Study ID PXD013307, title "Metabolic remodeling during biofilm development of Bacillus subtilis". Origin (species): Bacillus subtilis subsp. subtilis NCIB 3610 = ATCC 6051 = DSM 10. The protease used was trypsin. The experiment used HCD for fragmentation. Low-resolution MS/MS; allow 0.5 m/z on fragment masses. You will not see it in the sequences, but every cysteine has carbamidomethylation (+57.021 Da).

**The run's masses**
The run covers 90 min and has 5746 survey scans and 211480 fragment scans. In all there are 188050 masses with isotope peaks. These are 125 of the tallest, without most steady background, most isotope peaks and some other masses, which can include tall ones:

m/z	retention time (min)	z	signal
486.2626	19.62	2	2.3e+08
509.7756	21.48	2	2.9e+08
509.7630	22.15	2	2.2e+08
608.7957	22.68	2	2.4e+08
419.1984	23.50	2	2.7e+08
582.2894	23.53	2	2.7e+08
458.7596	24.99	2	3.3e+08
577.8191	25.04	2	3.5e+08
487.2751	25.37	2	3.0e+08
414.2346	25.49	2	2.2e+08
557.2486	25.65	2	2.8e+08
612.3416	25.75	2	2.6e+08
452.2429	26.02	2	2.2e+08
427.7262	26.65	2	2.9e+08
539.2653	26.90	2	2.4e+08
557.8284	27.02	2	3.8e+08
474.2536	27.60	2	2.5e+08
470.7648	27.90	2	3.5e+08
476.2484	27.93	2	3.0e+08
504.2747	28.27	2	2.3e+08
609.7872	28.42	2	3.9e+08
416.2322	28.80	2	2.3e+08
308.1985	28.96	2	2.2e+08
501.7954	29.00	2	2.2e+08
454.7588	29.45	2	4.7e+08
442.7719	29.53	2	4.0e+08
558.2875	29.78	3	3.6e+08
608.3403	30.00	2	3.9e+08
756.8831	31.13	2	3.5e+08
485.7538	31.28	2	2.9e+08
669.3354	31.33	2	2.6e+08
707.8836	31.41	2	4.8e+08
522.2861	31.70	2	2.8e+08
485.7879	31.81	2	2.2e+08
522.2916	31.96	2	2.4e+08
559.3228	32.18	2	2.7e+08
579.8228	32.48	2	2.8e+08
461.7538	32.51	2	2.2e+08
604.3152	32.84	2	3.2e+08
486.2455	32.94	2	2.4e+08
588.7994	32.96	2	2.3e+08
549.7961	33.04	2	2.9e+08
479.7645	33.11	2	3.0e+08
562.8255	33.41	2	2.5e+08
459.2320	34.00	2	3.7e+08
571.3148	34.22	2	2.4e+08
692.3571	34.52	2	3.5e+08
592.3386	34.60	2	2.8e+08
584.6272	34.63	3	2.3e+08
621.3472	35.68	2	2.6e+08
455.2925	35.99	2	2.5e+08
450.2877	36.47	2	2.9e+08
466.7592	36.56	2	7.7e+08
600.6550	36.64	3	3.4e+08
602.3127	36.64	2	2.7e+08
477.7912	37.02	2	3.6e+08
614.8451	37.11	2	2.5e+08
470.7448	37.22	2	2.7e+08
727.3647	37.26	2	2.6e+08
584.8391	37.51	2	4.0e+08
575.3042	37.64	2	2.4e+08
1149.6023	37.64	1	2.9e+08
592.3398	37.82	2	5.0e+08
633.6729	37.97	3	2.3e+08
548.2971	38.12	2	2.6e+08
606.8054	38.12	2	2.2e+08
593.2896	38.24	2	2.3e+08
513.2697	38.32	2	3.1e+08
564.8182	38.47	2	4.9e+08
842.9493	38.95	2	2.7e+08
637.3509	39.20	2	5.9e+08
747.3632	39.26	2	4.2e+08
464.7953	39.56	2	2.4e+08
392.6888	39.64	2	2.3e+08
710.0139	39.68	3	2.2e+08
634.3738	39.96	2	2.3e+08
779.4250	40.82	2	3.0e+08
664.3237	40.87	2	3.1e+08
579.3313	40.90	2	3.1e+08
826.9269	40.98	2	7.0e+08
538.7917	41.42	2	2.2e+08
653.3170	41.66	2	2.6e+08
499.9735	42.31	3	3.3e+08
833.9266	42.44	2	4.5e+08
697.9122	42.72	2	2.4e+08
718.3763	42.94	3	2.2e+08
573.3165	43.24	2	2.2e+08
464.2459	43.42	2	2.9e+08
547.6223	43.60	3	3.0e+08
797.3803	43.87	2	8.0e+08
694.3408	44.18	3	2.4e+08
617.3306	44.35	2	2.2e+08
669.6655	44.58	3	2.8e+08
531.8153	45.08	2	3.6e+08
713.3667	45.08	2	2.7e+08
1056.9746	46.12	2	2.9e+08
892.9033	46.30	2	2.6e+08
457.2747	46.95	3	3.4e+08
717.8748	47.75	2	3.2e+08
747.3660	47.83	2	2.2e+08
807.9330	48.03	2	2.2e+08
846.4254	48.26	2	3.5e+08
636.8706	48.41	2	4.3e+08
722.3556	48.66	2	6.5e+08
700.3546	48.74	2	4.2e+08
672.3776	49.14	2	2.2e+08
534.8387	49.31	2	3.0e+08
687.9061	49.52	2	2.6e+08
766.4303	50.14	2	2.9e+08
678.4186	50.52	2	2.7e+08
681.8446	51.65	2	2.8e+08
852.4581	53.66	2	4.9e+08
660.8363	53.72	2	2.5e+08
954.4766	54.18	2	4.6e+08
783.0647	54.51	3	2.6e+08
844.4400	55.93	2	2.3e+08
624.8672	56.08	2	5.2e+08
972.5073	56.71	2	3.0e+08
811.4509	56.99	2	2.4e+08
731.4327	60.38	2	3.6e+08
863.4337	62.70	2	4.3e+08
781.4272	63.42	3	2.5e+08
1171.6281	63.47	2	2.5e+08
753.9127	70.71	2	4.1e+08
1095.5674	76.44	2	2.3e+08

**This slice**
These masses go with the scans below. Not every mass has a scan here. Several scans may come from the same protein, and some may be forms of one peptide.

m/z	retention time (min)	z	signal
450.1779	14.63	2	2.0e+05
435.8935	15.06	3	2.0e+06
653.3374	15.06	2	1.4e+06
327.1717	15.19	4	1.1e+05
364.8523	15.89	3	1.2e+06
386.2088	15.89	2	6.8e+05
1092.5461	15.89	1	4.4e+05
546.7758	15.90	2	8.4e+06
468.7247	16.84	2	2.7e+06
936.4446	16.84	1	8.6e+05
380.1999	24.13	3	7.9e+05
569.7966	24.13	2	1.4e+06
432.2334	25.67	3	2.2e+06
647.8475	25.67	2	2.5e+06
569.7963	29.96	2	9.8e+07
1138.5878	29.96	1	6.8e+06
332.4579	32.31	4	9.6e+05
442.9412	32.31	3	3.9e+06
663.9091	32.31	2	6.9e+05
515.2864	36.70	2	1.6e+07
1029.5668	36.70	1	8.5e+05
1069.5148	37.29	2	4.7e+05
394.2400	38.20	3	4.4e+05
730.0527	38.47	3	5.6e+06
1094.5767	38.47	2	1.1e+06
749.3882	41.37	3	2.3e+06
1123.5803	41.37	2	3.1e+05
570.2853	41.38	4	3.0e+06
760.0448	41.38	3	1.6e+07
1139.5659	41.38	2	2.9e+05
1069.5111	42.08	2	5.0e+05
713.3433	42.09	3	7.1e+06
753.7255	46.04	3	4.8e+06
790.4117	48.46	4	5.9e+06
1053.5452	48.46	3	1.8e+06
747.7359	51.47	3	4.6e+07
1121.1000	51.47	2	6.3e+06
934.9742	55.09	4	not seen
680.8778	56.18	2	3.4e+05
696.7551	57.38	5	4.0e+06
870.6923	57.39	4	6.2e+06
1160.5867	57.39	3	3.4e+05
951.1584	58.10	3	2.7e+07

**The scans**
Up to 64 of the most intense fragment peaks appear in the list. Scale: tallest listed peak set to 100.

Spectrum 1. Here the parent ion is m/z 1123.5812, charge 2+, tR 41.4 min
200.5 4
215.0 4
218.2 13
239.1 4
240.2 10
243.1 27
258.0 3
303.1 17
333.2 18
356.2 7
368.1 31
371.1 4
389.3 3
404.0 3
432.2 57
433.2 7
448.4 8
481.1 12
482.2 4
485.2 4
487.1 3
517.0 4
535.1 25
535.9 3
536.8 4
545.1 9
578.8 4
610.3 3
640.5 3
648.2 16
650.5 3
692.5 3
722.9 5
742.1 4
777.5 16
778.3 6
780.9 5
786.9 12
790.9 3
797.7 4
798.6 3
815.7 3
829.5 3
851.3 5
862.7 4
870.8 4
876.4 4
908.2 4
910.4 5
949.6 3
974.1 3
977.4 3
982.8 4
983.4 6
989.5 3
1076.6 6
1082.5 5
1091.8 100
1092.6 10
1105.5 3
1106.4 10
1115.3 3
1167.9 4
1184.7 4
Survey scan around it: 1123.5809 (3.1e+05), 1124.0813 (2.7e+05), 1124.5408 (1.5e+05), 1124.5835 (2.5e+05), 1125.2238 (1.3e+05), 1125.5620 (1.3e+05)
Assigned peaks:
| m/z | ion |
|---|---|
| 218.2 | y2 |
| 333.2 | y3 |
| 535.1 | y5 |
| 648.2 | y6 |
| 777.5 | y7 |
| 876.4 | y8 |
| 977.4 | y9 |
| 1106.4 | y10 |
| 610.3 | y11++ |
| 722.9 | y13++ |
| 786.9 | y14++ |
| 303.1 | b2 |
| 432.2 | b3 |
| 545.1 | b4 |
| 433.2 | b3 13C |
| 778.3 | y7 13C |
Matches: {"[Acetyl]-M[Oxidation]IEIEKPKIETVEISDDAK": 0.99}

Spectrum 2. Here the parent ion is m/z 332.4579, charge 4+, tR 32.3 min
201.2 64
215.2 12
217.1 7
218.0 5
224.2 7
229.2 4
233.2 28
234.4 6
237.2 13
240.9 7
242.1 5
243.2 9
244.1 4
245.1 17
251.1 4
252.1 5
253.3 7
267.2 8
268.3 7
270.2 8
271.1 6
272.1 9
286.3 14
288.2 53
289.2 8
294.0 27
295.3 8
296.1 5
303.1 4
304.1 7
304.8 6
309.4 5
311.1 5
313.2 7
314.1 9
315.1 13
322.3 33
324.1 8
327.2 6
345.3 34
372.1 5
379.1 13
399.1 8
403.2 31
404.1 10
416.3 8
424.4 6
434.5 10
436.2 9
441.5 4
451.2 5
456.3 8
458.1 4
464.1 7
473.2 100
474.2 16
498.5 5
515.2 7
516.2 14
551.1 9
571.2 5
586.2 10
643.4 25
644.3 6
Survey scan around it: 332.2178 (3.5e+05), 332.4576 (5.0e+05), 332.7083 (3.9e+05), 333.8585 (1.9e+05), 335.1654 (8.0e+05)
Assigned peaks:
| m/z | ion |
|---|---|
| 303.1 | y2 |
| 416.3 | y3 |
| 473.2 | y4 |
| 237.2 | y4++ |
| 586.2 | y5 |
| 643.4 | y6 |
| 322.3 | y6++ |
| 379.1 | y7++ |
| 313.2 | b3 |
| 571.2 | b5 |
| 286.3 | b5++ |
| 456.3 | b9++ |
| 399.1 | y3-NH3 |
| 474.2 | y4 13C |
| 644.3 | y6 13C |
Matches: {"AKLEELGLGLRK": 0.99}

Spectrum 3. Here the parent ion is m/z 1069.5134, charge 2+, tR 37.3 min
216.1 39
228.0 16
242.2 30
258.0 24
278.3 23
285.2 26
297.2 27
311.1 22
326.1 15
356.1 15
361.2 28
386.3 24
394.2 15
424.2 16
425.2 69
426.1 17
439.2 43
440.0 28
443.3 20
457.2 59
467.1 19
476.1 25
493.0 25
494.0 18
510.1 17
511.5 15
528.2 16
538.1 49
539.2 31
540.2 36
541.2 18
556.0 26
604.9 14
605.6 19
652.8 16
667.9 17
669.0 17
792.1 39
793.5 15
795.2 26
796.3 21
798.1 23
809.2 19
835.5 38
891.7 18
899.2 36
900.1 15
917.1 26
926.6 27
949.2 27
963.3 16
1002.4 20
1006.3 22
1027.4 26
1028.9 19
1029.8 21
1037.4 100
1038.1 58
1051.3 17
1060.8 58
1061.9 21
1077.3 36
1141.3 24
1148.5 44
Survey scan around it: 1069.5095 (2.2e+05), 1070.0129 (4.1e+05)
Assigned peaks:
| m/z | ion |
|---|---|
| 425.2 | y3 |
| 540.2 | y4 |
| 798.1 | y6 |
| 899.2 | y7 |
| 1027.4 | y8 |
| 792.1 | y13++ |
| 242.2 | b3 |
| 356.1 | b4 |
| 457.2 | b5 |
| 926.6 | b9 |
| 439.2 | b5-H2O |
| 1060.8 | precursor-H2O++ |
| 426.1 | y3 13C |
| 900.1 | y7 13C |
Matches: {"AGINTVQELANKTEEDM[Oxidation]MK": 0.80, "AGINTVQELANKTEEDMM[Oxidation]K": 0.20}
Too few site-determining ions to place the modification firmly.

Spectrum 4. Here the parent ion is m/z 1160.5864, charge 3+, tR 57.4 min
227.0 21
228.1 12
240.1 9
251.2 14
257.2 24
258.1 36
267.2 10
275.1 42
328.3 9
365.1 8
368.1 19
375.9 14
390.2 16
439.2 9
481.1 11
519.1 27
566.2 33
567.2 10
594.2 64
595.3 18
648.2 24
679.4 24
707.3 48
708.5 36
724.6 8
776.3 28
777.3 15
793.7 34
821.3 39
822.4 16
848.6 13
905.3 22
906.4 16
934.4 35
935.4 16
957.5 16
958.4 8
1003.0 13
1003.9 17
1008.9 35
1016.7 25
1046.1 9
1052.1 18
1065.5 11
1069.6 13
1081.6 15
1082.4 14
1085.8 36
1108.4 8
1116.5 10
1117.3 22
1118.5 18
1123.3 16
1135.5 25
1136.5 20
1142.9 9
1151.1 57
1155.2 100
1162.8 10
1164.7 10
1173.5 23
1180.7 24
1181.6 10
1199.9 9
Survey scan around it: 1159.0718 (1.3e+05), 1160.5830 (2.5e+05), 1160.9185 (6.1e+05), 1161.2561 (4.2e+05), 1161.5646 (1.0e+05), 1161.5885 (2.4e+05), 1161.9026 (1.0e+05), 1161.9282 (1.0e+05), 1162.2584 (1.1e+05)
Assigned peaks:
| m/z | ion |
|---|---|
| 275.1 | y2 |
| 390.2 | y3 |
| 519.1 | y4 |
| 648.2 | y5 |
| 776.3 | y6 |
| 905.3 | y7 |
| 1135.5 | y9 |
| 957.5 | y16++ |
| 1065.5 | y18++ |
| 1199.9 | y21++ |
| 227.0 | b2 |
| 594.2 | b5 |
| 707.3 | b6 |
| 821.3 | b7 |
| 934.4 | b8 |
| 1081.6 | b9 |
| 848.6 | b15++ |
| 1016.7 | b18++ |
| 1052.1 | b19++ |
| 1116.5 | b20++ |
| 1173.5 | b21++ |
| 439.2 | b4-H2O |
| 595.3 | b5 13C |
| 777.3 | y6 13C |
| 822.4 | b7 13C |
| 906.4 | y7 13C |
| 935.4 | b8 13C |
| 1136.5 | y9 13C |
Matches: {"ILTEHLNIFVGLTDEAQHAEIMVEKEEDQK": 0.99}

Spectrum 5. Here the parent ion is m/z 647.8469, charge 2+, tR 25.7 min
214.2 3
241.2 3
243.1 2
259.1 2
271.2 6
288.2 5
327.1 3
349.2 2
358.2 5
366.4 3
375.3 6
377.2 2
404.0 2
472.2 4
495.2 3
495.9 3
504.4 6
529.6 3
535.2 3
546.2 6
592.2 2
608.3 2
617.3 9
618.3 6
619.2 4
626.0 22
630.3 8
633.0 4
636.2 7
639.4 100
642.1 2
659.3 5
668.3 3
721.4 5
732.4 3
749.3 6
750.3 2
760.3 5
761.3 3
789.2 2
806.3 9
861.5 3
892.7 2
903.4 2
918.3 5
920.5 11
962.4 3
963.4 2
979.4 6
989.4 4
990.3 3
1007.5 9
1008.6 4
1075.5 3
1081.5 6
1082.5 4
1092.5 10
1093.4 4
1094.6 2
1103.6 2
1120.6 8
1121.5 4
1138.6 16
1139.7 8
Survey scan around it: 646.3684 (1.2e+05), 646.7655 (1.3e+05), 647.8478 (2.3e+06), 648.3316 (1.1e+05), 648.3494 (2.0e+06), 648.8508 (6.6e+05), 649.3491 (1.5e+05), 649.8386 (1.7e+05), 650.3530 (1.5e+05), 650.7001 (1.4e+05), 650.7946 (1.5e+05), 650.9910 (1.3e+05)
Assigned peaks:
| m/z | ion |
|---|---|
| 288.2 | y2 |
| 546.2 | y5 |
| 659.3 | y6 |
| 760.3 | y7 |
| 861.5 | y8 |
| 918.3 | y9 |
| 1081.5 | y10 |
| 1138.6 | y11 |
| 214.2 | b2 |
| 377.2 | b3 |
| 535.2 | b5 |
| 636.2 | b6 |
| 749.3 | b7 |
| 806.3 | b8 |
| 920.5 | b9 |
| 1007.5 | b10 |
| 1120.6 | b11 |
| 472.2 | y4-NH3 |
| 732.4 | b7-NH3 |
| 789.2 | b8-NH3 |
| 903.4 | b9-NH3 |
| 989.4 | b10-H2O |
| 1103.6 | b11-NH3 |
| 349.2 | a3 |
| 1092.5 | a11 |
| 750.3 | b7 13C |
| 761.3 | y7 13C |
| 1008.6 | b10 13C |
| 1082.5 | y10 13C |
| 1139.7 | y11 13C |
Matches: {"RGYGTTLGNSLR": 0.99}

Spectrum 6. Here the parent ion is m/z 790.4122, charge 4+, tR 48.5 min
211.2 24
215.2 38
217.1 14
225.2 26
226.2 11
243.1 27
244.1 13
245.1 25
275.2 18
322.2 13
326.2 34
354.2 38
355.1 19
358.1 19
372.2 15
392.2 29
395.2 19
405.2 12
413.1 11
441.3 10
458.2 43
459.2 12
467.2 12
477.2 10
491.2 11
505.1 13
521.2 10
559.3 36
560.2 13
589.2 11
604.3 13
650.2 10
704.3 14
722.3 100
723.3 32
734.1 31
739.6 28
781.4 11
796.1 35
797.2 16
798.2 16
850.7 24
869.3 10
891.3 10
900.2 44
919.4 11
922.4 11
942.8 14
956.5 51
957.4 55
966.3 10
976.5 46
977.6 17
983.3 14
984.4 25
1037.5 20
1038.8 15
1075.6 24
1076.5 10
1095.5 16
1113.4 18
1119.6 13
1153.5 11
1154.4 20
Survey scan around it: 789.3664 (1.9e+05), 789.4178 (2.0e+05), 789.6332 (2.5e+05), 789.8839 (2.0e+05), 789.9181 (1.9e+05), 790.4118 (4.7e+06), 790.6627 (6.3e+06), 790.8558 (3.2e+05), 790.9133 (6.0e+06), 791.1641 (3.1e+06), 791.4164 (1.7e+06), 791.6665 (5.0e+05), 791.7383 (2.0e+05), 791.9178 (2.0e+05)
Assigned peaks:
| m/z | ion |
|---|---|
| 458.2 | y4 |
| 559.3 | y5 |
| 722.3 | y6 |
| 922.4 | y8 |
| 1037.5 | y9 |
| 322.2 | b3 |
| 850.7 | b16++ |
| 900.2 | b17++ |
| 956.5 | b18++ |
| 245.1 | y2-NH3 |
| 441.3 | y4-NH3 |
| 704.3 | y6-H2O |
| 459.2 | y4 13C |
| 560.2 | y5 13C |
| 723.3 | y6 13C |
Matches: {"GYTPADANKRDDQPIGVIPIDSIYTPVSR": 0.90}

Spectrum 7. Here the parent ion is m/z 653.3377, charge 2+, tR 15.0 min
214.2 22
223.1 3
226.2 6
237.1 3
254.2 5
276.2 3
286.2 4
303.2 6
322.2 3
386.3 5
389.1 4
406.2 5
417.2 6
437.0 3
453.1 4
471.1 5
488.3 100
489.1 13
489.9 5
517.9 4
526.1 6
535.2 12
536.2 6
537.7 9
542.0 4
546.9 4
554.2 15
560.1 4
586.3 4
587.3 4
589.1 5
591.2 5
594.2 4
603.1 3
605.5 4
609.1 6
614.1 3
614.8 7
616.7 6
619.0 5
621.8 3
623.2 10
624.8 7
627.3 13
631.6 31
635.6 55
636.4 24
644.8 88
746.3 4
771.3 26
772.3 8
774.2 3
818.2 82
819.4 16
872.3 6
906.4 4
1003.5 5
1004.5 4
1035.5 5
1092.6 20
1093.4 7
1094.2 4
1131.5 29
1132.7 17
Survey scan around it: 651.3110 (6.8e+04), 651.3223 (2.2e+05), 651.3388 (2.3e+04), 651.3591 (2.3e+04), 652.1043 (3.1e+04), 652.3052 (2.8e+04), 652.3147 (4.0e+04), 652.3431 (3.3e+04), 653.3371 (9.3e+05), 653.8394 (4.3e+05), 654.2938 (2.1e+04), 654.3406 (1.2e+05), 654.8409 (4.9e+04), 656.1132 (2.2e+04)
Assigned peaks:
| m/z | ion |
|---|---|
| 303.2 | y2 |
| 488.3 | y4 |
| 771.3 | y7 |
| 386.3 | y7++ |
| 1035.5 | y9 |
| 1092.6 | y10 |
| 624.8 | y11++ |
| 214.2 | b2 |
| 535.2 | b5 |
| 818.2 | b8 |
| 1003.5 | b10 |
| 1131.5 | b11 |
| 286.2 | y2-NH3 |
| 586.3 | y5-NH3 |
| 537.7 | y10-H2O++ |
| 254.2 | b3-NH3 |
| 406.2 | a4 |
| 644.8 | precursor-H2O++ |
| 489.1 | y4 13C |
| 772.3 | y7 13C |
| 819.4 | b8 13C |
| 1093.4 | y10 13C |
| 1132.7 | b11 13C |
Matches: {"GRGYTPADANKR": 0.99}

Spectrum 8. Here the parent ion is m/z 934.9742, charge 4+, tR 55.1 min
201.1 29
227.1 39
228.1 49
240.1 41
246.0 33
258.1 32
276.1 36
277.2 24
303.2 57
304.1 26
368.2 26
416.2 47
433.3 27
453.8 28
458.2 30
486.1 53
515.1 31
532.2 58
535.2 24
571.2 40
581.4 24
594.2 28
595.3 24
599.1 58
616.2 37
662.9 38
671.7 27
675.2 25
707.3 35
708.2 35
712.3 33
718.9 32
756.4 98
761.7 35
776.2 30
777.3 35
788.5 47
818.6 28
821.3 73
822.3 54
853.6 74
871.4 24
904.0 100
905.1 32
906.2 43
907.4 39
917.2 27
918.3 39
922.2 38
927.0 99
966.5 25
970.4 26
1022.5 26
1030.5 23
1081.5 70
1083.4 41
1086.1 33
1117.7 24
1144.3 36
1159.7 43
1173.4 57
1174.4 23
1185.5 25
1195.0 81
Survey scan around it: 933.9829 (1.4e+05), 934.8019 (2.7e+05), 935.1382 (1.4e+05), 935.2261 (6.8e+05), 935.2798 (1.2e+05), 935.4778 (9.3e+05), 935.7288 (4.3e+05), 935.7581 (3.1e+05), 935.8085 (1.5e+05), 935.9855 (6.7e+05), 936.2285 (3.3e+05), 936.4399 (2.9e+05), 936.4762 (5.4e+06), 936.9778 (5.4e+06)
Relative to scan 4, the neutral mass is about 257.13 Da heavier. Shared peaks include that scan's b2, b5, b6, b7, b9 and b21++. Shifted by that mass, divided by the ion's charge: that scan's y2 to 532.2 (y4 here), y4 to 776.2 (y6 here), y16++ to 1086.1 (y18++ here).
Assigned peaks:
| m/z | ion |
|---|---|
| 276.1 | y2 |
| 532.2 | y4 |
| 776.2 | y6 |
| 1086.1 | y18++ |
| 227.1 | b2 |
| 594.2 | b5 |
| 707.3 | b6 |
| 821.3 | b7 |
| 1081.5 | b9 |
| 1173.4 | b21++ |
| 1185.5 | y20-NH3++ or y20-H2O++ |
Matches: {"ILTEHLNIFVGLTDEAQHAEIMVEKEEDQKEK": 0.90}

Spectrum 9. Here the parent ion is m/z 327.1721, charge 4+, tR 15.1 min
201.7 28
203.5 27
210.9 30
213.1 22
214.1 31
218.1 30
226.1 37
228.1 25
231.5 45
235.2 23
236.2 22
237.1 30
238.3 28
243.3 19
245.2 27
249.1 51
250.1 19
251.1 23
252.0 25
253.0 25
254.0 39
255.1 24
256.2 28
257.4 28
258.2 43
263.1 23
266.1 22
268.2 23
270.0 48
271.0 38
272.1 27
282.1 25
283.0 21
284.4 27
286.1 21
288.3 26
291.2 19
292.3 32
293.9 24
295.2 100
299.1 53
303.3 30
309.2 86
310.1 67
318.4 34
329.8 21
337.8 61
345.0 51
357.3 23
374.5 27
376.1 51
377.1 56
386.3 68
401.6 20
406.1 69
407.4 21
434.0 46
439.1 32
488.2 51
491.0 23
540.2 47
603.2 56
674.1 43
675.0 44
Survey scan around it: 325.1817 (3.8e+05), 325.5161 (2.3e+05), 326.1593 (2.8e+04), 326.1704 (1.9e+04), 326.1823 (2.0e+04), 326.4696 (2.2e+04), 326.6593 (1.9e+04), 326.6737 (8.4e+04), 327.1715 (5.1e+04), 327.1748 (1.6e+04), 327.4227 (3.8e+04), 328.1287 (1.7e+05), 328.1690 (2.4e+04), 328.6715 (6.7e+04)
Same neutral mass as scan 7, at another charge and at about the same time. Recurring here: scan 7's b2, y2, y4 and y7++.
Assigned peaks:
| m/z | ion |
|---|---|
| 303.3 | y2 |
| 488.2 | y4 |
| 603.2 | y5 |
| 674.1 | y6 |
| 337.8 | y6++ |
| 386.3 | y7++ |
| 214.1 | b2 |
| 434.0 | b4 |
| 268.2 | b5++ |
| 253.0 | b3-H2O |
Matches: {"GRGYTPADANKR": 0.95}

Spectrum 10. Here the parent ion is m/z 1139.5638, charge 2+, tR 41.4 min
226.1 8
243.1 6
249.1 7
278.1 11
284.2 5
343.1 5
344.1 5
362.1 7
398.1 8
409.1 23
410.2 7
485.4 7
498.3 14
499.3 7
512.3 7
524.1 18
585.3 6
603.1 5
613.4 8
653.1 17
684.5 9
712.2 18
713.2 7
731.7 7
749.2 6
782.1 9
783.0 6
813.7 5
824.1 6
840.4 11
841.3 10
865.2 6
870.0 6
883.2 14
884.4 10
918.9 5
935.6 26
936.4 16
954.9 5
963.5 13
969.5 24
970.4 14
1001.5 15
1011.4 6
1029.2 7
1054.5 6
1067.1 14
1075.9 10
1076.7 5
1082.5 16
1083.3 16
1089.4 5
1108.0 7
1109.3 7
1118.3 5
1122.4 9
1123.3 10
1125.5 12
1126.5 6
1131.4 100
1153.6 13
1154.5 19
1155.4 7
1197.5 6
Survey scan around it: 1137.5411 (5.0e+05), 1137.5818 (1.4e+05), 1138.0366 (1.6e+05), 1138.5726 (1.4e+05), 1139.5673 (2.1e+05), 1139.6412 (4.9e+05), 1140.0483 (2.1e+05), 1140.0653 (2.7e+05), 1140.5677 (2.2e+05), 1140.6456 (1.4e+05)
Assigned peaks:
| m/z | ion |
|---|---|
| 278.1 | y2 |
| 409.1 | y3 |
| 524.1 | y4 |
| 653.1 | y5 |
| 782.1 | y6 |
| 883.2 | y7 |
| 1011.4 | y8 |
| 1125.5 | y9 |
| 398.1 | b4 |
| 512.3 | b5 |
| 613.4 | b6 |
| 712.2 | b7 |
| 840.4 | b8 |
| 969.5 | b9 |
| 1082.5 | b10 |
| 1153.6 | b11 |
| 865.2 | y7-H2O |
| 585.3 | a6 |
| 1054.5 | a10 |
| 1131.4 | precursor-NH3++ |
| 410.2 | y3 13C |
| 713.2 | b7 13C |
| 783.0 | y6 13C |
| 970.4 | b9 13C |
| 1126.5 | y9 13C |
Matches: {"RAGINTVQELANKTEEDMMK": 0.99}

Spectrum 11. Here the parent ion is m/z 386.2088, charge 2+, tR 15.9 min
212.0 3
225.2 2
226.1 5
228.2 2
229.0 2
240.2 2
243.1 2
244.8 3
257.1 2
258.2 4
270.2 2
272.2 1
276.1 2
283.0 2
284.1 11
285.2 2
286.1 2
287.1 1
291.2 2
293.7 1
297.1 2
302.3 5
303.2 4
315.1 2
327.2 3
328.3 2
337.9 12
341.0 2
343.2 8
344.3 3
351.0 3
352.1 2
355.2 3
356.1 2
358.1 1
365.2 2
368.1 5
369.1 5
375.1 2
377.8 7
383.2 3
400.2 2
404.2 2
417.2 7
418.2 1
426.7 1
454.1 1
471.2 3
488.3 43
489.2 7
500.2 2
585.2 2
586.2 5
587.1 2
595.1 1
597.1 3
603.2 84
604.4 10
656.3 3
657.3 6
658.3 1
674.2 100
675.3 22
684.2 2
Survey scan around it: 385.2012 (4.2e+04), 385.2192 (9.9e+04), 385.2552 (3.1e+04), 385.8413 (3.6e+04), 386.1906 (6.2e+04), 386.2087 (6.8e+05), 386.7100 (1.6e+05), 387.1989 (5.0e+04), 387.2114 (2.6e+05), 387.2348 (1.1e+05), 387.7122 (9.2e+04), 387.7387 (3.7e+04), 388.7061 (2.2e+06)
Compared with scan 9, the neutral mass is about 534.26 Da lighter. Shared peaks include scan 9's y2, y4, y5, y6 and y6++.
Assigned peaks:
| m/z | ion |
|---|---|
| 303.2 | y2 |
| 417.2 | y3 |
| 488.3 | y4 |
| 603.2 | y5 |
| 674.2 | y6 |
| 337.9 | y6++ |
| 284.1 | b3 |
| 355.2 | b4 |
| 400.2 | y3-NH3 |
| 586.2 | y5-NH3 |
| 657.3 | y6-NH3 |
| 327.2 | a4 |
| 418.2 | y3 13C |
| 489.2 | y4 13C |
| 587.1 | y5-NH3 13C |
| 604.4 | y5 13C |
| 658.3 | y6-NH3 13C |
| 675.3 | y6 13C |
Matches: {"PADANKR": 0.99}

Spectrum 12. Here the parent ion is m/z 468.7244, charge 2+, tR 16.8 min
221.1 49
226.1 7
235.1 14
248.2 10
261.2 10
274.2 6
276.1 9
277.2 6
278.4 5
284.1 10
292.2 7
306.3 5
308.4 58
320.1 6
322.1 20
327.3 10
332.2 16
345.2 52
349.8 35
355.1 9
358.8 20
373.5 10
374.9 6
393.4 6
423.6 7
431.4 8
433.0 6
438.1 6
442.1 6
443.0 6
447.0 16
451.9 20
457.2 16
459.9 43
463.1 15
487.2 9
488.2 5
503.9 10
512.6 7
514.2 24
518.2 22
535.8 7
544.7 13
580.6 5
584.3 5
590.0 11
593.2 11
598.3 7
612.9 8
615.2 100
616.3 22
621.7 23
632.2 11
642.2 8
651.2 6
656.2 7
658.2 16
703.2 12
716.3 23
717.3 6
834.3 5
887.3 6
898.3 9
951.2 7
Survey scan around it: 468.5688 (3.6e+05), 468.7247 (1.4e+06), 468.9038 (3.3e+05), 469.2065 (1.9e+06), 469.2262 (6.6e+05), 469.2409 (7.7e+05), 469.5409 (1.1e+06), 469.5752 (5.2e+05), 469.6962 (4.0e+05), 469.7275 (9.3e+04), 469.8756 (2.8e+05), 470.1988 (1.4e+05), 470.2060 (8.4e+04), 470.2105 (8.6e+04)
Assigned peaks:
| m/z | ion |
|---|---|
| 261.2 | y2 |
| 332.2 | y3 |
| 447.0 | y4 |
| 518.2 | y5 |
| 615.2 | y6 |
| 308.4 | y6++ |
| 716.3 | y7 |
| 358.8 | y7++ |
| 221.1 | b2 |
| 322.1 | b3 |
| 598.3 | y6-NH3 |
| 349.8 | y7-H2O++ |
| 658.2 | b7-H2O |
| 459.9 | precursor-H2O++ |
| 616.3 | y6 13C |
| 717.3 | y7 13C |
Matches: {"GYTPADANK": 0.99}

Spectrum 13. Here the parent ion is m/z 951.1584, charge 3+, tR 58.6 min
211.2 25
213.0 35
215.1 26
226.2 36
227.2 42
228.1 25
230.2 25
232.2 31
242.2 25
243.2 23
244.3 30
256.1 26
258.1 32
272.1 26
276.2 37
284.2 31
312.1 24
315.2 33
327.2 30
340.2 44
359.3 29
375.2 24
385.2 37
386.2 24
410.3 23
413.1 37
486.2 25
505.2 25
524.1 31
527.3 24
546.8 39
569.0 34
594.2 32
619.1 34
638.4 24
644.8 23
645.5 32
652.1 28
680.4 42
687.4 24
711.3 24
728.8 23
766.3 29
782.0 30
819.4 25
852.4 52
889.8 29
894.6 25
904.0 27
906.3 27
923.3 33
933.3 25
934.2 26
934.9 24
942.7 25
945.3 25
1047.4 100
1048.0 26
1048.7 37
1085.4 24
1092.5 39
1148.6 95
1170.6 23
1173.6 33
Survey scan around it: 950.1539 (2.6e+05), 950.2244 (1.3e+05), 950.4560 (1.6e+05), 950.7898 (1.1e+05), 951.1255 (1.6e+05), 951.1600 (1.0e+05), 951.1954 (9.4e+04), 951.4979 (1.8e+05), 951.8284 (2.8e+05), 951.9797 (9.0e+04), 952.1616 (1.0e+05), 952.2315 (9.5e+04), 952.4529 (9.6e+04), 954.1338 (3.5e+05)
Relative to scan 4, this peptide measures about 628.28 Da lighter. Recurring here: that scan's b2, b5 and b21++.
Assigned peaks:
| m/z | ion |
|---|---|
| 276.2 | y2 |
| 375.2 | y3 |
| 619.1 | y5 |
| 819.4 | y7 |
| 410.3 | y7++ |
| 1085.4 | y9 |
| 227.2 | b2 |
| 594.2 | b5 |
| 1173.6 | b21++ |
| 945.3 | precursor-H2O+++ |
Matches: {"ILTEHLNIFVGLTDEAQ[Deamidated]HAEIMVEK": 0.55, "GDPPKEDLPDAEIVNLTPGTMLYLPR": 0.05, "ILTEHLN[Deamidated]IFVGLTDEAQHAEIMVEK": 0.05}

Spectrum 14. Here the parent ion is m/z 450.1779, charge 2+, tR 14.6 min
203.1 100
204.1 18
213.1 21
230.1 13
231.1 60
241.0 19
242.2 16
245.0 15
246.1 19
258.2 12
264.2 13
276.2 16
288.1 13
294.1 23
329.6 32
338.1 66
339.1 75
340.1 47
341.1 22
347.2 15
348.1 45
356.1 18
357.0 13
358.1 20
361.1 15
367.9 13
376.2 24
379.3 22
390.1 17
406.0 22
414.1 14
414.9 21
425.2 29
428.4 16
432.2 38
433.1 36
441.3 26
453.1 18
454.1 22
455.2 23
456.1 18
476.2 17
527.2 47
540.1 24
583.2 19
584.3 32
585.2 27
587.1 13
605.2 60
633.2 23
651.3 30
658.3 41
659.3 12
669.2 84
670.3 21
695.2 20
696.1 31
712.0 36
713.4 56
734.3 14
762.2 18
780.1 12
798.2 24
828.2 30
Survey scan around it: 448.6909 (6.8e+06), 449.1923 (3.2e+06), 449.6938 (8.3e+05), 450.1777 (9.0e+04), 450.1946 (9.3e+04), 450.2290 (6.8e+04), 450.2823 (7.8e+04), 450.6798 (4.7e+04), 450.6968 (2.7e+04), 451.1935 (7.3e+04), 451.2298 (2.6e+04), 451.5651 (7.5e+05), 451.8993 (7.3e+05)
Assigned peaks:
| m/z | ion |
|---|---|
| 294.1 | y2 |
| 425.2 | y3 |
| 540.1 | y4 |
| 669.2 | y5 |
| 798.2 | y6 |
| 231.1 | b2 |
| 276.2 | y2-H2O |
| 213.1 | b2-H2O |
| 203.1 | a2 |
| 441.3 | precursor-H2O++ |
| 670.3 | y5 13C |
Matches: {"TEEDMM[Oxidation]K": 0.85, "TEEDM[Oxidation]MK": 0.10}
Too few site-determining ions to place the modification firmly.

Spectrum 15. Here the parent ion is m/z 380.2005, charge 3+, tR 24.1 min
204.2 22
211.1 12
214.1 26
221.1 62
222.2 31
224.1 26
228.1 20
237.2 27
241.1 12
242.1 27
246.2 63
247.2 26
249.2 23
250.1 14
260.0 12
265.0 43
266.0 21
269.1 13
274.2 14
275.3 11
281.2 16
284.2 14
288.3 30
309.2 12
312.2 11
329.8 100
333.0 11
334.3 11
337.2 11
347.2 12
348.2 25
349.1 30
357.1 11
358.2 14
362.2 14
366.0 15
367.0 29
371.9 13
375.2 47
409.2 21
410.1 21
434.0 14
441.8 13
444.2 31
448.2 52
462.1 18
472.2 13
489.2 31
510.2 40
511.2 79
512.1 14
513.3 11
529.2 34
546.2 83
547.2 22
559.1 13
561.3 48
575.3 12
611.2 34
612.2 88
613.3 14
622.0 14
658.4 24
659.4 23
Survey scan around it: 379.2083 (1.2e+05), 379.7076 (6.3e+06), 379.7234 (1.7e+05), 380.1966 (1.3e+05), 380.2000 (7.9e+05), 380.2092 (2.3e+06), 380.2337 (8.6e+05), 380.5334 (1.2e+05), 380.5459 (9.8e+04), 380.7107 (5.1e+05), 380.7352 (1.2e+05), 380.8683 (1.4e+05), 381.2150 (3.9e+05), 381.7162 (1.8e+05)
Against scan 5, the neutral mass is about 156.10 Da lighter. Shared peaks include that scan's y2 and y5. Moved by the same mass: scan 5's b3 to 221.1 (b2 here).
Assigned peaks:
| m/z | ion |
|---|---|
| 288.3 | y2 |
| 375.2 | y3 |
| 489.2 | y4 |
| 546.2 | y5 |
| 221.1 | b2 |
| 547.2 | y5 13C |
Matches: {"GYGTTLGNSLR": 0.99}

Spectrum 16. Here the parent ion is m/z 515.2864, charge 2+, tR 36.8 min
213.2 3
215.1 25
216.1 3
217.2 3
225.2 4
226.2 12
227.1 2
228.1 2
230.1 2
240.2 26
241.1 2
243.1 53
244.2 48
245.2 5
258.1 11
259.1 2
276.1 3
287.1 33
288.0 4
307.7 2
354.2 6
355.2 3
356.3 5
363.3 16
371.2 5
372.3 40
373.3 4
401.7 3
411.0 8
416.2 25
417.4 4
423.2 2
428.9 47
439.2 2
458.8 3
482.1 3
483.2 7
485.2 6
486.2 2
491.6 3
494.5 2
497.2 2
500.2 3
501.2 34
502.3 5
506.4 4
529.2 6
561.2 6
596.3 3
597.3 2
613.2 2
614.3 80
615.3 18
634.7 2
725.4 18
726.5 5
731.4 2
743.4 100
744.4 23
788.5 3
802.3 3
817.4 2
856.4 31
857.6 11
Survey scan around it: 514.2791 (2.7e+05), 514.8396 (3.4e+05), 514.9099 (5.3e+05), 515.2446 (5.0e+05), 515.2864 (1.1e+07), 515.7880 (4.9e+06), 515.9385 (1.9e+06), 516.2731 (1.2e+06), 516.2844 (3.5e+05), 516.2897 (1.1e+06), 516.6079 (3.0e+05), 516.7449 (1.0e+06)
Assigned peaks:
| m/z | ion |
|---|---|
| 372.3 | y3 |
| 501.2 | y4 |
| 614.3 | y5 |
| 743.4 | y6 |
| 856.4 | y7 |
| 428.9 | y7++ |
| 287.1 | b2 |
| 416.2 | b3 |
| 529.2 | b4 |
| 226.2 | y2-H2O |
| 354.2 | y3-H2O |
| 483.2 | y4-H2O |
| 596.3 | y5-H2O |
| 725.4 | y6-H2O |
| 363.3 | y6-H2O++ |
| 373.3 | y3 13C |
| 502.3 | y4 13C |
| 615.3 | y5 13C |
| 726.5 | y6-H2O 13C |
| 744.4 | y6 13C |
| 857.6 | y7 13C |
Matches: {"[Acetyl]-MIEIEKPK": 0.99}

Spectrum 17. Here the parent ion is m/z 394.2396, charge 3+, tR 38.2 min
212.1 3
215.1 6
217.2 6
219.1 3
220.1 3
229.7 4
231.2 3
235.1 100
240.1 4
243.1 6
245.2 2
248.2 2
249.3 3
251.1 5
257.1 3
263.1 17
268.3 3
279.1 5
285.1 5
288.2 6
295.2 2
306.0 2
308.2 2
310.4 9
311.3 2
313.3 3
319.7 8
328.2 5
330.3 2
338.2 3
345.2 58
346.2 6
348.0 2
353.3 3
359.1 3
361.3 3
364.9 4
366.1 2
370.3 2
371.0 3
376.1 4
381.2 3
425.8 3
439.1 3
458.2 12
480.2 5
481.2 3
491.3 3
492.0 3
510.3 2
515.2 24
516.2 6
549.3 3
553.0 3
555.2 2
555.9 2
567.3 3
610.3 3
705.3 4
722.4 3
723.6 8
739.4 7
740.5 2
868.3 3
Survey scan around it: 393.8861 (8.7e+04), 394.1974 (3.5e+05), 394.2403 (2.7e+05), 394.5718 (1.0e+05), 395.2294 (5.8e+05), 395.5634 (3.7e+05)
Assigned peaks:
| m/z | ion |
|---|---|
| 288.2 | y2 |
| 345.2 | y3 |
| 458.2 | y4 |
| 515.2 | y5 |
| 739.4 | y7 |
| 328.2 | y3-NH3 |
| 295.2 | b3-H2O |
| 516.2 | y5 13C |
| 740.5 | y7 13C |
Matches: {"AKLEE[Dehydrated]LGLGLR": 0.75, "AKLE[Dehydrated]ELGLGLR": 0.05}
Too few site-determining ions to place the modification firmly.

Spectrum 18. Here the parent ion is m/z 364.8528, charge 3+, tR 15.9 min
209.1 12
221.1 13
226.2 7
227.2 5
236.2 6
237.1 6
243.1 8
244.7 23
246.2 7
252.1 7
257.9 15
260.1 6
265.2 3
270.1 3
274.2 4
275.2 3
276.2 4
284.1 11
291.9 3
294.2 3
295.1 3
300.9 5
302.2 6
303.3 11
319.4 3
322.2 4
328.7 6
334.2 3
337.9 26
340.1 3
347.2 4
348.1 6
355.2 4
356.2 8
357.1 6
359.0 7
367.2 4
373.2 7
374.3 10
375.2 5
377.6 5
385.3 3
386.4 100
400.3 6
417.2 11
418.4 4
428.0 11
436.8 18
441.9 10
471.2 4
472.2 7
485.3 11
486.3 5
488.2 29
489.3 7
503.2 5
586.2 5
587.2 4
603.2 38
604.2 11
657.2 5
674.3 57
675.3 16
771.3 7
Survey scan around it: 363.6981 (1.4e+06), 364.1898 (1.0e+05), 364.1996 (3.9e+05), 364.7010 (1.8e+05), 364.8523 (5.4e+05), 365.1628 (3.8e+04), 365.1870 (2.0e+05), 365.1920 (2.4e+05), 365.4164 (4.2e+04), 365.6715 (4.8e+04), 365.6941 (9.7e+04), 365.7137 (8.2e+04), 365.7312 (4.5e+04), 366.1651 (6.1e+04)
Against scan 12, this peptide measures about 156.10 Da heavier. The peaks in common include that scan's b2 and b3. Shifted by that mass: scan 12's y2 to 417.2 (y3 here), y3 to 488.2 (y4 here), y4 to 603.2 (y5 here), y5 to 674.3 (y6 here), y6 to 771.3 (y7 here).
Assigned peaks:
| m/z | ion |
|---|---|
| 417.2 | y3 |
| 209.1 | y3++ |
| 488.2 | y4 |
| 244.7 | y4++ |
| 603.2 | y5 |
| 302.2 | y5++ |
| 674.3 | y6 |
| 337.9 | y6++ |
| 771.3 | y7 |
| 386.4 | y7++ |
| 257.9 | y7+++ |
| 436.8 | y8++ |
| 221.1 | b2 |
| 322.2 | b3 |
| 303.3 | b6++ or y2 |
| 418.4 | y3 13C |
| 489.3 | y4 13C |
| 604.2 | y5 13C |
| 675.3 | y6 13C |
Matches: {"GYTPADANKR": 0.99}

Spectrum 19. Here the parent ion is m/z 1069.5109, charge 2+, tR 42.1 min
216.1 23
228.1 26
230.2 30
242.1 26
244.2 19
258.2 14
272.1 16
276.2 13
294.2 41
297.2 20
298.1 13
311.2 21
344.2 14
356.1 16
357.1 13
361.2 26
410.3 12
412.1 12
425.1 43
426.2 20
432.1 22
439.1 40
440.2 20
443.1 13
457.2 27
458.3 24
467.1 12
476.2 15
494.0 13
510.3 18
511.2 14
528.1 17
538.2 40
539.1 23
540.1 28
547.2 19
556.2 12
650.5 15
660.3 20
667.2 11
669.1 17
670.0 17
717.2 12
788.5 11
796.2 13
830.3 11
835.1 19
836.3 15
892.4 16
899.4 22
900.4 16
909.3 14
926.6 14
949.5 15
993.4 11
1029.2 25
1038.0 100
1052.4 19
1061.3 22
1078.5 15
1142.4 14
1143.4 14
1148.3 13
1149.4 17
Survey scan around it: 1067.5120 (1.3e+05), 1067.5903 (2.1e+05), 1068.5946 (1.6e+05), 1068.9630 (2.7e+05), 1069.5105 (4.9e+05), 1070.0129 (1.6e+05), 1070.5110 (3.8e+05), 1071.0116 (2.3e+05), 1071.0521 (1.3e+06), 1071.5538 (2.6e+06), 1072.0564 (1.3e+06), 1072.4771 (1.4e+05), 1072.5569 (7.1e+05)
Against scan 14, this peptide measures about 1238.67 Da heavier. The peaks in common include scan 14's y2, y3, y4 and y5.
Assigned peaks:
| m/z | ion |
|---|---|
| 294.2 | y2 |
| 425.1 | y3 |
| 540.1 | y4 |
| 669.1 | y5 |
| 899.4 | y7 |
| 242.1 | b3 |
| 356.1 | b4 |
| 457.2 | b5 |
| 556.2 | b6 |
| 926.6 | b9 |
| 439.1 | b5-H2O |
| 538.2 | b6-H2O |
| 667.2 | b7-NH3 |
| 796.2 | b8-NH3 |
| 900.4 | y7 13C |
Matches: {"AGINTVQELANKTEEDMM[Oxidation]K": 0.90, "AGINTVQELANKTEEDM[Oxidation]MK": 0.10}
Too few site-determining ions to place the modification firmly.

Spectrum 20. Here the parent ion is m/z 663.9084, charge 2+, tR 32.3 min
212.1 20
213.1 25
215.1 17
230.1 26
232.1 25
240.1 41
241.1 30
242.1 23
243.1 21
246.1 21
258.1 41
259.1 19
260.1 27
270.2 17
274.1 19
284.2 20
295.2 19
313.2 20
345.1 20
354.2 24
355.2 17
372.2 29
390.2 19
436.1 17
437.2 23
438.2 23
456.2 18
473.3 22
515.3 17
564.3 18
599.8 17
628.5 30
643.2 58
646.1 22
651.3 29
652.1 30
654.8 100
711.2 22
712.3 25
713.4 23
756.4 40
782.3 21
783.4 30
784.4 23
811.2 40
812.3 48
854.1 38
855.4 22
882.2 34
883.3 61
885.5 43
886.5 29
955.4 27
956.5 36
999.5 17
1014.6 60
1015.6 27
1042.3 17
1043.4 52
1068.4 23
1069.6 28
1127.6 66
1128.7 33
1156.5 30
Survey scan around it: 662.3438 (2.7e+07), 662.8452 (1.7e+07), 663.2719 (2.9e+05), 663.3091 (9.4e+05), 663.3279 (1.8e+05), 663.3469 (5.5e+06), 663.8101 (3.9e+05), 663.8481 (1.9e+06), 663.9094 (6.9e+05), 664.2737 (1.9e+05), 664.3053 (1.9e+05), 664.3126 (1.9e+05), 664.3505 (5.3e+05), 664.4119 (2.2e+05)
The same neutral mass as scan 2, in a different charge state and at about the same time. Shared peaks include that scan's b3, y4 and y6.
Assigned peaks:
| m/z | ion |
|---|---|
| 473.3 | y4 |
| 643.2 | y6 |
| 756.4 | y7 |
| 885.5 | y8 |
| 1014.6 | y9 |
| 1127.6 | y10 |
| 564.3 | y10++ |
| 628.5 | y11++ |
| 313.2 | b3 |
| 295.2 | b3-H2O |
| 456.2 | y4-NH3 or b9++ |
| 654.8 | precursor-H2O++ |
| 886.5 | y8 13C |
| 1015.6 | y9 13C |
| 1128.7 | y10 13C |
Matches: {"AKLEELGLGLRK": 0.99}

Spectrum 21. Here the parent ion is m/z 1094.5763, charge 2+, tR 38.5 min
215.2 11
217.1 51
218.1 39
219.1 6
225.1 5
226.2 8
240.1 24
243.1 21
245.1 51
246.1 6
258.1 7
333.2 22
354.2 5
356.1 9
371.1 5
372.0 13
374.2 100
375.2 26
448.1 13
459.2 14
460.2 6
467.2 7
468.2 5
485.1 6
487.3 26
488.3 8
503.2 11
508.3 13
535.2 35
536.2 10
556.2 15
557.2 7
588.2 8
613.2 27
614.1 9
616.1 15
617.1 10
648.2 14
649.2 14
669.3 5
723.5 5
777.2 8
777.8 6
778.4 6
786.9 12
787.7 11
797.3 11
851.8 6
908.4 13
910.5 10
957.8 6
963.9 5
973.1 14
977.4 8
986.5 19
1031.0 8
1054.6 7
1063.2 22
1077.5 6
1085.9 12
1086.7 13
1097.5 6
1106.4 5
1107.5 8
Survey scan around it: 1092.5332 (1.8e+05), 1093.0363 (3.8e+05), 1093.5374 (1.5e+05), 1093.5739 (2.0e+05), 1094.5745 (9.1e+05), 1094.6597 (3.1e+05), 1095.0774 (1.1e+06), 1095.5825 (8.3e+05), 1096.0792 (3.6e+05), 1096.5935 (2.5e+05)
Compared with scan 1, the neutral mass is about 58.01 Da lighter. The peaks in common include scan 1's y3, y5, y6, y9, y10 and y14++. Moved by the same mass: that scan's b2 to 245.1, b3 to 374.2, b4 to 487.3.
Assigned peaks:
| m/z | ion |
|---|---|
| 333.2 | y3 |
| 448.1 | y4 |
| 535.2 | y5 |
| 648.2 | y6 |
| 977.4 | y9 |
| 1106.4 | y10 |
| 786.9 | y14++ |
| 245.1 | b2 |
| 374.2 | b3 |
| 487.3 | b4 |
| 616.1 | b5 |
| 356.1 | b3-H2O |
| 217.1 | a2 |
| 459.2 | a4 |
| 588.2 | a5 |
| 1054.6 | a9 |
| 375.2 | b3 13C |
| 488.3 | b4 13C |
| 536.2 | y5 13C |
Matches: {"MIEIEKPKIETVEISDDAK": 0.99}

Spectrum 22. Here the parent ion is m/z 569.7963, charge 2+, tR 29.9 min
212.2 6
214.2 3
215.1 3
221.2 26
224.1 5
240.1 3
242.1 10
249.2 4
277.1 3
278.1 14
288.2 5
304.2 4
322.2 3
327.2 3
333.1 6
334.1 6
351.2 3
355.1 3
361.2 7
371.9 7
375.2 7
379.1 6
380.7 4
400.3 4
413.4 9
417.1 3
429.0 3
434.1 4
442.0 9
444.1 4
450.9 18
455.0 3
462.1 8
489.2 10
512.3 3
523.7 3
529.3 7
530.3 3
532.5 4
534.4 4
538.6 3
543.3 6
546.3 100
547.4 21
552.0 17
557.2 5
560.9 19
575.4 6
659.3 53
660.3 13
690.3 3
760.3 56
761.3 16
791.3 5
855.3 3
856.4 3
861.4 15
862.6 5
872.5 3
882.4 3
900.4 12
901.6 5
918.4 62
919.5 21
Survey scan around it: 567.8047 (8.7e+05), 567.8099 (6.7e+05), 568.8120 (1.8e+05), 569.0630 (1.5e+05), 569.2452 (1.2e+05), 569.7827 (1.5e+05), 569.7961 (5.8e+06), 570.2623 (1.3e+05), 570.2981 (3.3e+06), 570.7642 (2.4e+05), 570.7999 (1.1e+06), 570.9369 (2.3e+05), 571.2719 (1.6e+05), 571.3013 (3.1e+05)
Same neutral mass as scan 15, in a different charge state, but 6 min later. Shared peaks include that scan's b2, y2, y3, y4 and y5.
Assigned peaks:
| m/z | ion |
|---|---|
| 288.2 | y2 |
| 375.2 | y3 |
| 489.2 | y4 |
| 546.3 | y5 |
| 659.3 | y6 |
| 760.3 | y7 |
| 380.7 | y7++ |
| 861.4 | y8 |
| 918.4 | y9 |
| 221.2 | b2 |
| 278.1 | b3 |
| 379.1 | b4 |
| 529.3 | y5-NH3 |
| 900.4 | y9-H2O |
| 450.9 | y9-H2O++ |
| 361.2 | b4-H2O |
| 462.1 | b5-H2O |
| 351.2 | a4 |
| 560.9 | precursor-H2O++ |
| 530.3 | y5-NH3 13C |
| 547.4 | y5 13C |
| 660.3 | y6 13C |
| 761.3 | y7 13C |
| 862.6 | y8 13C |
| 901.6 | y9-H2O 13C |
| 919.5 | y9 13C |
Matches: {"GYGTTLGNSLR": 0.99}

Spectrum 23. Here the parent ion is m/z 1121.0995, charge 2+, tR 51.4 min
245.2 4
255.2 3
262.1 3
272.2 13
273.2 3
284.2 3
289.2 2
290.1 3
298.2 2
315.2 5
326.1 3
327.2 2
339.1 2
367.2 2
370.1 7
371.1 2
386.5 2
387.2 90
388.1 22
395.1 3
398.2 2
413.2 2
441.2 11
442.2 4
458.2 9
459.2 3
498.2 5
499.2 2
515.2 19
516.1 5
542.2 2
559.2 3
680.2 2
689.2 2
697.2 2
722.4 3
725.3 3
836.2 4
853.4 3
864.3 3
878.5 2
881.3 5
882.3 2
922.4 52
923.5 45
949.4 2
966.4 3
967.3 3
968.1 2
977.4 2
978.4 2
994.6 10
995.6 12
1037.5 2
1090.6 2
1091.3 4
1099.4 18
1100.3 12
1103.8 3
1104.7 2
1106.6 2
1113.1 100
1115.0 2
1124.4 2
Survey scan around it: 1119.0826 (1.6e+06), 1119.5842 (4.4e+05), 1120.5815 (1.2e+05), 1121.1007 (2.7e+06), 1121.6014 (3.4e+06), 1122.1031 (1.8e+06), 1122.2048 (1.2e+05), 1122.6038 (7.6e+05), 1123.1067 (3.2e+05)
Compared with scan 6, the neutral mass is about 917.44 Da lighter. Shared peaks include scan 6's y4, y5, y6, y8 and y9.
Assigned peaks:
| m/z | ion |
|---|---|
| 262.1 | y2 |
| 458.2 | y4 |
| 559.2 | y5 |
| 722.4 | y6 |
| 922.4 | y8 |
| 1037.5 | y9 |
| 272.2 | b2 |
| 387.2 | b3 |
| 515.2 | b4 |
| 725.3 | b6 |
| 881.3 | b8 |
| 994.6 | b9 |
| 441.2 | y4-NH3 |
| 542.2 | y5-NH3 |
| 255.2 | b2-NH3 |
| 370.1 | b3-NH3 |
| 498.2 | b4-NH3 |
| 864.3 | b8-NH3 |
| 977.4 | b9-NH3 |
| 853.4 | a8 |
| 966.4 | a9 |
| 371.1 | b3-NH3 13C |
| 388.1 | b3 13C |
| 442.2 | y4-NH3 13C |
| 459.2 | y4 13C |
| 499.2 | b4-NH3 13C |
| 516.1 | b4 13C |
| 882.3 | b8 13C |
| 978.4 | b9-NH3 13C |
Matches: {"RDDQPIGVIPIDSIYTPVSR": 0.99}

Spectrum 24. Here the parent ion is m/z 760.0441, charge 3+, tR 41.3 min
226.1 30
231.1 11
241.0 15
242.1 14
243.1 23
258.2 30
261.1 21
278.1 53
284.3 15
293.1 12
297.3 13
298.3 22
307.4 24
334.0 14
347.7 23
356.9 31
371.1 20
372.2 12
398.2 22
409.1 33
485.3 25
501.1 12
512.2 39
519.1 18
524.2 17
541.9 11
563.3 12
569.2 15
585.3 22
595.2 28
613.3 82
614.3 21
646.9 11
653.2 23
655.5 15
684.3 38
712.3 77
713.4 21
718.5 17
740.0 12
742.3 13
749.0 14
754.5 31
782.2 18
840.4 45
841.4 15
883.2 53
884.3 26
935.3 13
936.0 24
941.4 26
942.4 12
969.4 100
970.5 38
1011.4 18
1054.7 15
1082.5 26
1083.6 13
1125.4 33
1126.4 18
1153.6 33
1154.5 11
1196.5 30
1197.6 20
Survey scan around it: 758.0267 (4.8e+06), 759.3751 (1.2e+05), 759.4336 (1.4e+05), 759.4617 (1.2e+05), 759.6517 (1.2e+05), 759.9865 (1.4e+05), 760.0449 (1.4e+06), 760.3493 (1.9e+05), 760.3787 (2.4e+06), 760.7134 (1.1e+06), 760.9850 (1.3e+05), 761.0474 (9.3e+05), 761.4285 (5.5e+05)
Same neutral mass as scan 10, in a different charge state and at about the same time. Shared peaks include that scan's y2, y3, y4, y5, y6, y7, y8 and y9.
Assigned peaks:
| m/z | ion |
|---|---|
| 278.1 | y2 |
| 409.1 | y3 |
| 524.2 | y4 |
| 653.2 | y5 |
| 782.2 | y6 |
| 883.2 | y7 |
| 1011.4 | y8 |
| 1125.4 | y9 |
| 563.3 | y9++ |
| 1196.5 | y10 |
| 655.5 | y11++ |
| 398.2 | b4 |
| 512.2 | b5 |
| 613.3 | b6 |
| 712.3 | b7 |
| 356.9 | b7++ |
| 840.4 | b8 |
| 969.4 | b9 |
| 485.3 | b9++ |
| 1082.5 | b10 |
| 541.9 | b10++ |
| 1153.6 | b11 |
| 749.0 | b14++ |
| 935.3 | b17++ |
| 261.1 | y2-NH3 |
| 595.2 | b6-H2O |
| 740.0 | b14-H2O++ |
| 585.3 | a6 |
| 684.3 | y18+++ or a7 |
| 941.4 | a9 or y16++ |
| 614.3 | b6 13C |
| 713.4 | b7 13C |
| 841.4 | b8 13C |
| 884.3 | y7 13C |
| 970.5 | b9 13C |
| 1083.6 | b10 13C |
| 1126.4 | y9 13C |
| 1154.5 | b11 13C |
| 1197.6 | y10 13C |
Matches: {"RAGINTVQELANKTEEDMMK": 0.99}

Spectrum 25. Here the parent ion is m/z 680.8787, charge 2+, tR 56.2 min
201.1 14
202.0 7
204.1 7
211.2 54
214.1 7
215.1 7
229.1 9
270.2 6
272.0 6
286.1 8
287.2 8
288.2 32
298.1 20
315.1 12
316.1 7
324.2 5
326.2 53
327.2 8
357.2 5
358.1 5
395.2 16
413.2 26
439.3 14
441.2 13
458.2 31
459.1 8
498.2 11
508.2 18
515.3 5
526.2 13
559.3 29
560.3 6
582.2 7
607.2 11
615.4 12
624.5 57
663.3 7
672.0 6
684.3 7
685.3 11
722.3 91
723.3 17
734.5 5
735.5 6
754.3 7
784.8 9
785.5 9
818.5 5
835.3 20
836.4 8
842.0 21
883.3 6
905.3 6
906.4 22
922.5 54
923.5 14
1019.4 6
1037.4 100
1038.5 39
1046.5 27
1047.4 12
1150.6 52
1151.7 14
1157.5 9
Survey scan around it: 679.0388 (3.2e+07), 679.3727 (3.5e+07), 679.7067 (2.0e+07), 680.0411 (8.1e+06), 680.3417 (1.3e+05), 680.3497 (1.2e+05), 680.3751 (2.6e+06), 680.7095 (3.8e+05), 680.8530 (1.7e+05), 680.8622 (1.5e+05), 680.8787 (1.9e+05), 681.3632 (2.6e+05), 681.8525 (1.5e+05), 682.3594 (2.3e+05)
Compared with scan 23, this peptide measures about 880.44 Da lighter. Shared peaks include scan 23's y4, y5, y6, y8 and y9.
Assigned peaks:
| m/z | ion |
|---|---|
| 458.2 | y4 |
| 559.3 | y5 |
| 722.3 | y6 |
| 835.3 | y7 |
| 922.5 | y8 |
| 1037.4 | y9 |
| 1150.6 | y10 |
| 624.5 | y11++ |
| 211.2 | b2 |
| 324.2 | b3 |
| 439.3 | b4 |
| 526.2 | b5 |
| 441.2 | y4-NH3 |
| 818.5 | y7-NH3 |
| 1019.4 | y9-H2O |
| 615.4 | y11-H2O++ |
| 508.2 | b5-H2O |
| 498.2 | a5 |
| 672.0 | precursor-H2O++ |
| 459.1 | y4 13C |
| 560.3 | y5 13C |
| 723.3 | y6 13C |
| 836.4 | y7 13C |
| 923.5 | y8 13C |
| 1038.5 | y9 13C |
| 1151.7 | y10 13C |
Matches: {"IPIDSIYTPVSR": 0.99}

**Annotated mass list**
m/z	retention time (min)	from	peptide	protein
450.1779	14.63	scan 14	TEEDMM[Oxidation]K (site uncertain)	rpoA
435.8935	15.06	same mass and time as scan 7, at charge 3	GRGYTPADANKR	rpoA
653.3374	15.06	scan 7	GRGYTPADANKR	rpoA
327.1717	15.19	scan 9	GRGYTPADANKR	rpoA
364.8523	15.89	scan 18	GYTPADANKR	rpoA
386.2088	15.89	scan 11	PADANKR	rpoA
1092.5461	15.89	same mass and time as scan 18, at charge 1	GYTPADANKR	rpoA
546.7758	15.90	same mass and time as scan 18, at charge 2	GYTPADANKR	rpoA
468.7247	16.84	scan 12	GYTPADANK	rpoA
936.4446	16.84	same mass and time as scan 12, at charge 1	GYTPADANK	rpoA
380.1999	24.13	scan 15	GYGTTLGNSLR	rpoA
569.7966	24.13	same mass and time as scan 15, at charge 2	GYGTTLGNSLR	rpoA
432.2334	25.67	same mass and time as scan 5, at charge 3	RGYGTTLGNSLR	rpoA
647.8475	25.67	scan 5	RGYGTTLGNSLR	rpoA
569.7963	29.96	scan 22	GYGTTLGNSLR	rpoA
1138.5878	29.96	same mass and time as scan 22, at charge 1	GYGTTLGNSLR	rpoA
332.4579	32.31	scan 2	AKLEELGLGLRK	rpoA
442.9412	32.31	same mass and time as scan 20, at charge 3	AKLEELGLGLRK	rpoA
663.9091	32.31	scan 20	AKLEELGLGLRK	rpoA
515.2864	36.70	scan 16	[Acetyl]-MIEIEKPK	rpoA
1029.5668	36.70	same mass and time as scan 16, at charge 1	[Acetyl]-MIEIEKPK	rpoA
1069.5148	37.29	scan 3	AGINTVQELANKTEEDM[Oxidation]MK (site uncertain)	rpoA
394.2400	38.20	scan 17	AKLEE[Dehydrated]LGLGLR (site uncertain)	rpoA
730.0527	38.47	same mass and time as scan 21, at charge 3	MIEIEKPKIETVEISDDAK	rpoA
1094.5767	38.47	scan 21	MIEIEKPKIETVEISDDAK	rpoA
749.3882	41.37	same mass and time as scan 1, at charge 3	[Acetyl]-M[Oxidation]IEIEKPKIETVEISDDAK	rpoA
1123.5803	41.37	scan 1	[Acetyl]-M[Oxidation]IEIEKPKIETVEISDDAK	rpoA
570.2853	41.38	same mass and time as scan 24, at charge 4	RAGINTVQELANKTEEDMMK	rpoA
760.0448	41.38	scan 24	RAGINTVQELANKTEEDMMK	rpoA
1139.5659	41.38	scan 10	RAGINTVQELANKTEEDMMK	rpoA
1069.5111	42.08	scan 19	AGINTVQELANKTEEDMM[Oxidation]K (site uncertain)	rpoA
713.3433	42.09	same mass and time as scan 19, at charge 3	AGINTVQELANKTEEDMM[Oxidation]K (site uncertain)	rpoA
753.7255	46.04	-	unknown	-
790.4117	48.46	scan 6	GYTPADANKRDDQPIGVIPIDSIYTPVSR	rpoA
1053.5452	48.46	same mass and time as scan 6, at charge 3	GYTPADANKRDDQPIGVIPIDSIYTPVSR	rpoA
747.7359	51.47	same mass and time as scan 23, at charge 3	RDDQPIGVIPIDSIYTPVSR	rpoA
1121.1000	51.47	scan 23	RDDQPIGVIPIDSIYTPVSR	rpoA
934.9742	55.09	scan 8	ILTEHLNIFVGLTDEAQHAEIMVEKEEDQKEK	rpoA
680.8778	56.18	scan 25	IPIDSIYTPVSR	rpoA
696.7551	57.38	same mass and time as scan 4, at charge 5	ILTEHLNIFVGLTDEAQHAEIMVEKEEDQK	rpoA
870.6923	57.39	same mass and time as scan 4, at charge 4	ILTEHLNIFVGLTDEAQHAEIMVEKEEDQK	rpoA
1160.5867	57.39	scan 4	ILTEHLNIFVGLTDEAQHAEIMVEKEEDQK	rpoA
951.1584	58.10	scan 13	ILTEHLNIFVGLTDEAQ[Deamidated]HAEIMVEK (uncertain)	rpoA, if the peptide is right

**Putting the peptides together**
- Scans 1, 2, 3, 4, 5, 6, 7, 8, 9, 10, 11, 12, 14, 15, 16, 17, 18, 19, 20, 21, 22, 23, 24 and 25: 18 peptides of DNA-directed RNA polymerase subunit alpha (rpoA, P20429). These scans cover residues 1-19, 30-41, 145-175, 216-247, 268-287 and 301-312 of its 314 residues. Scan 13 may belong here too.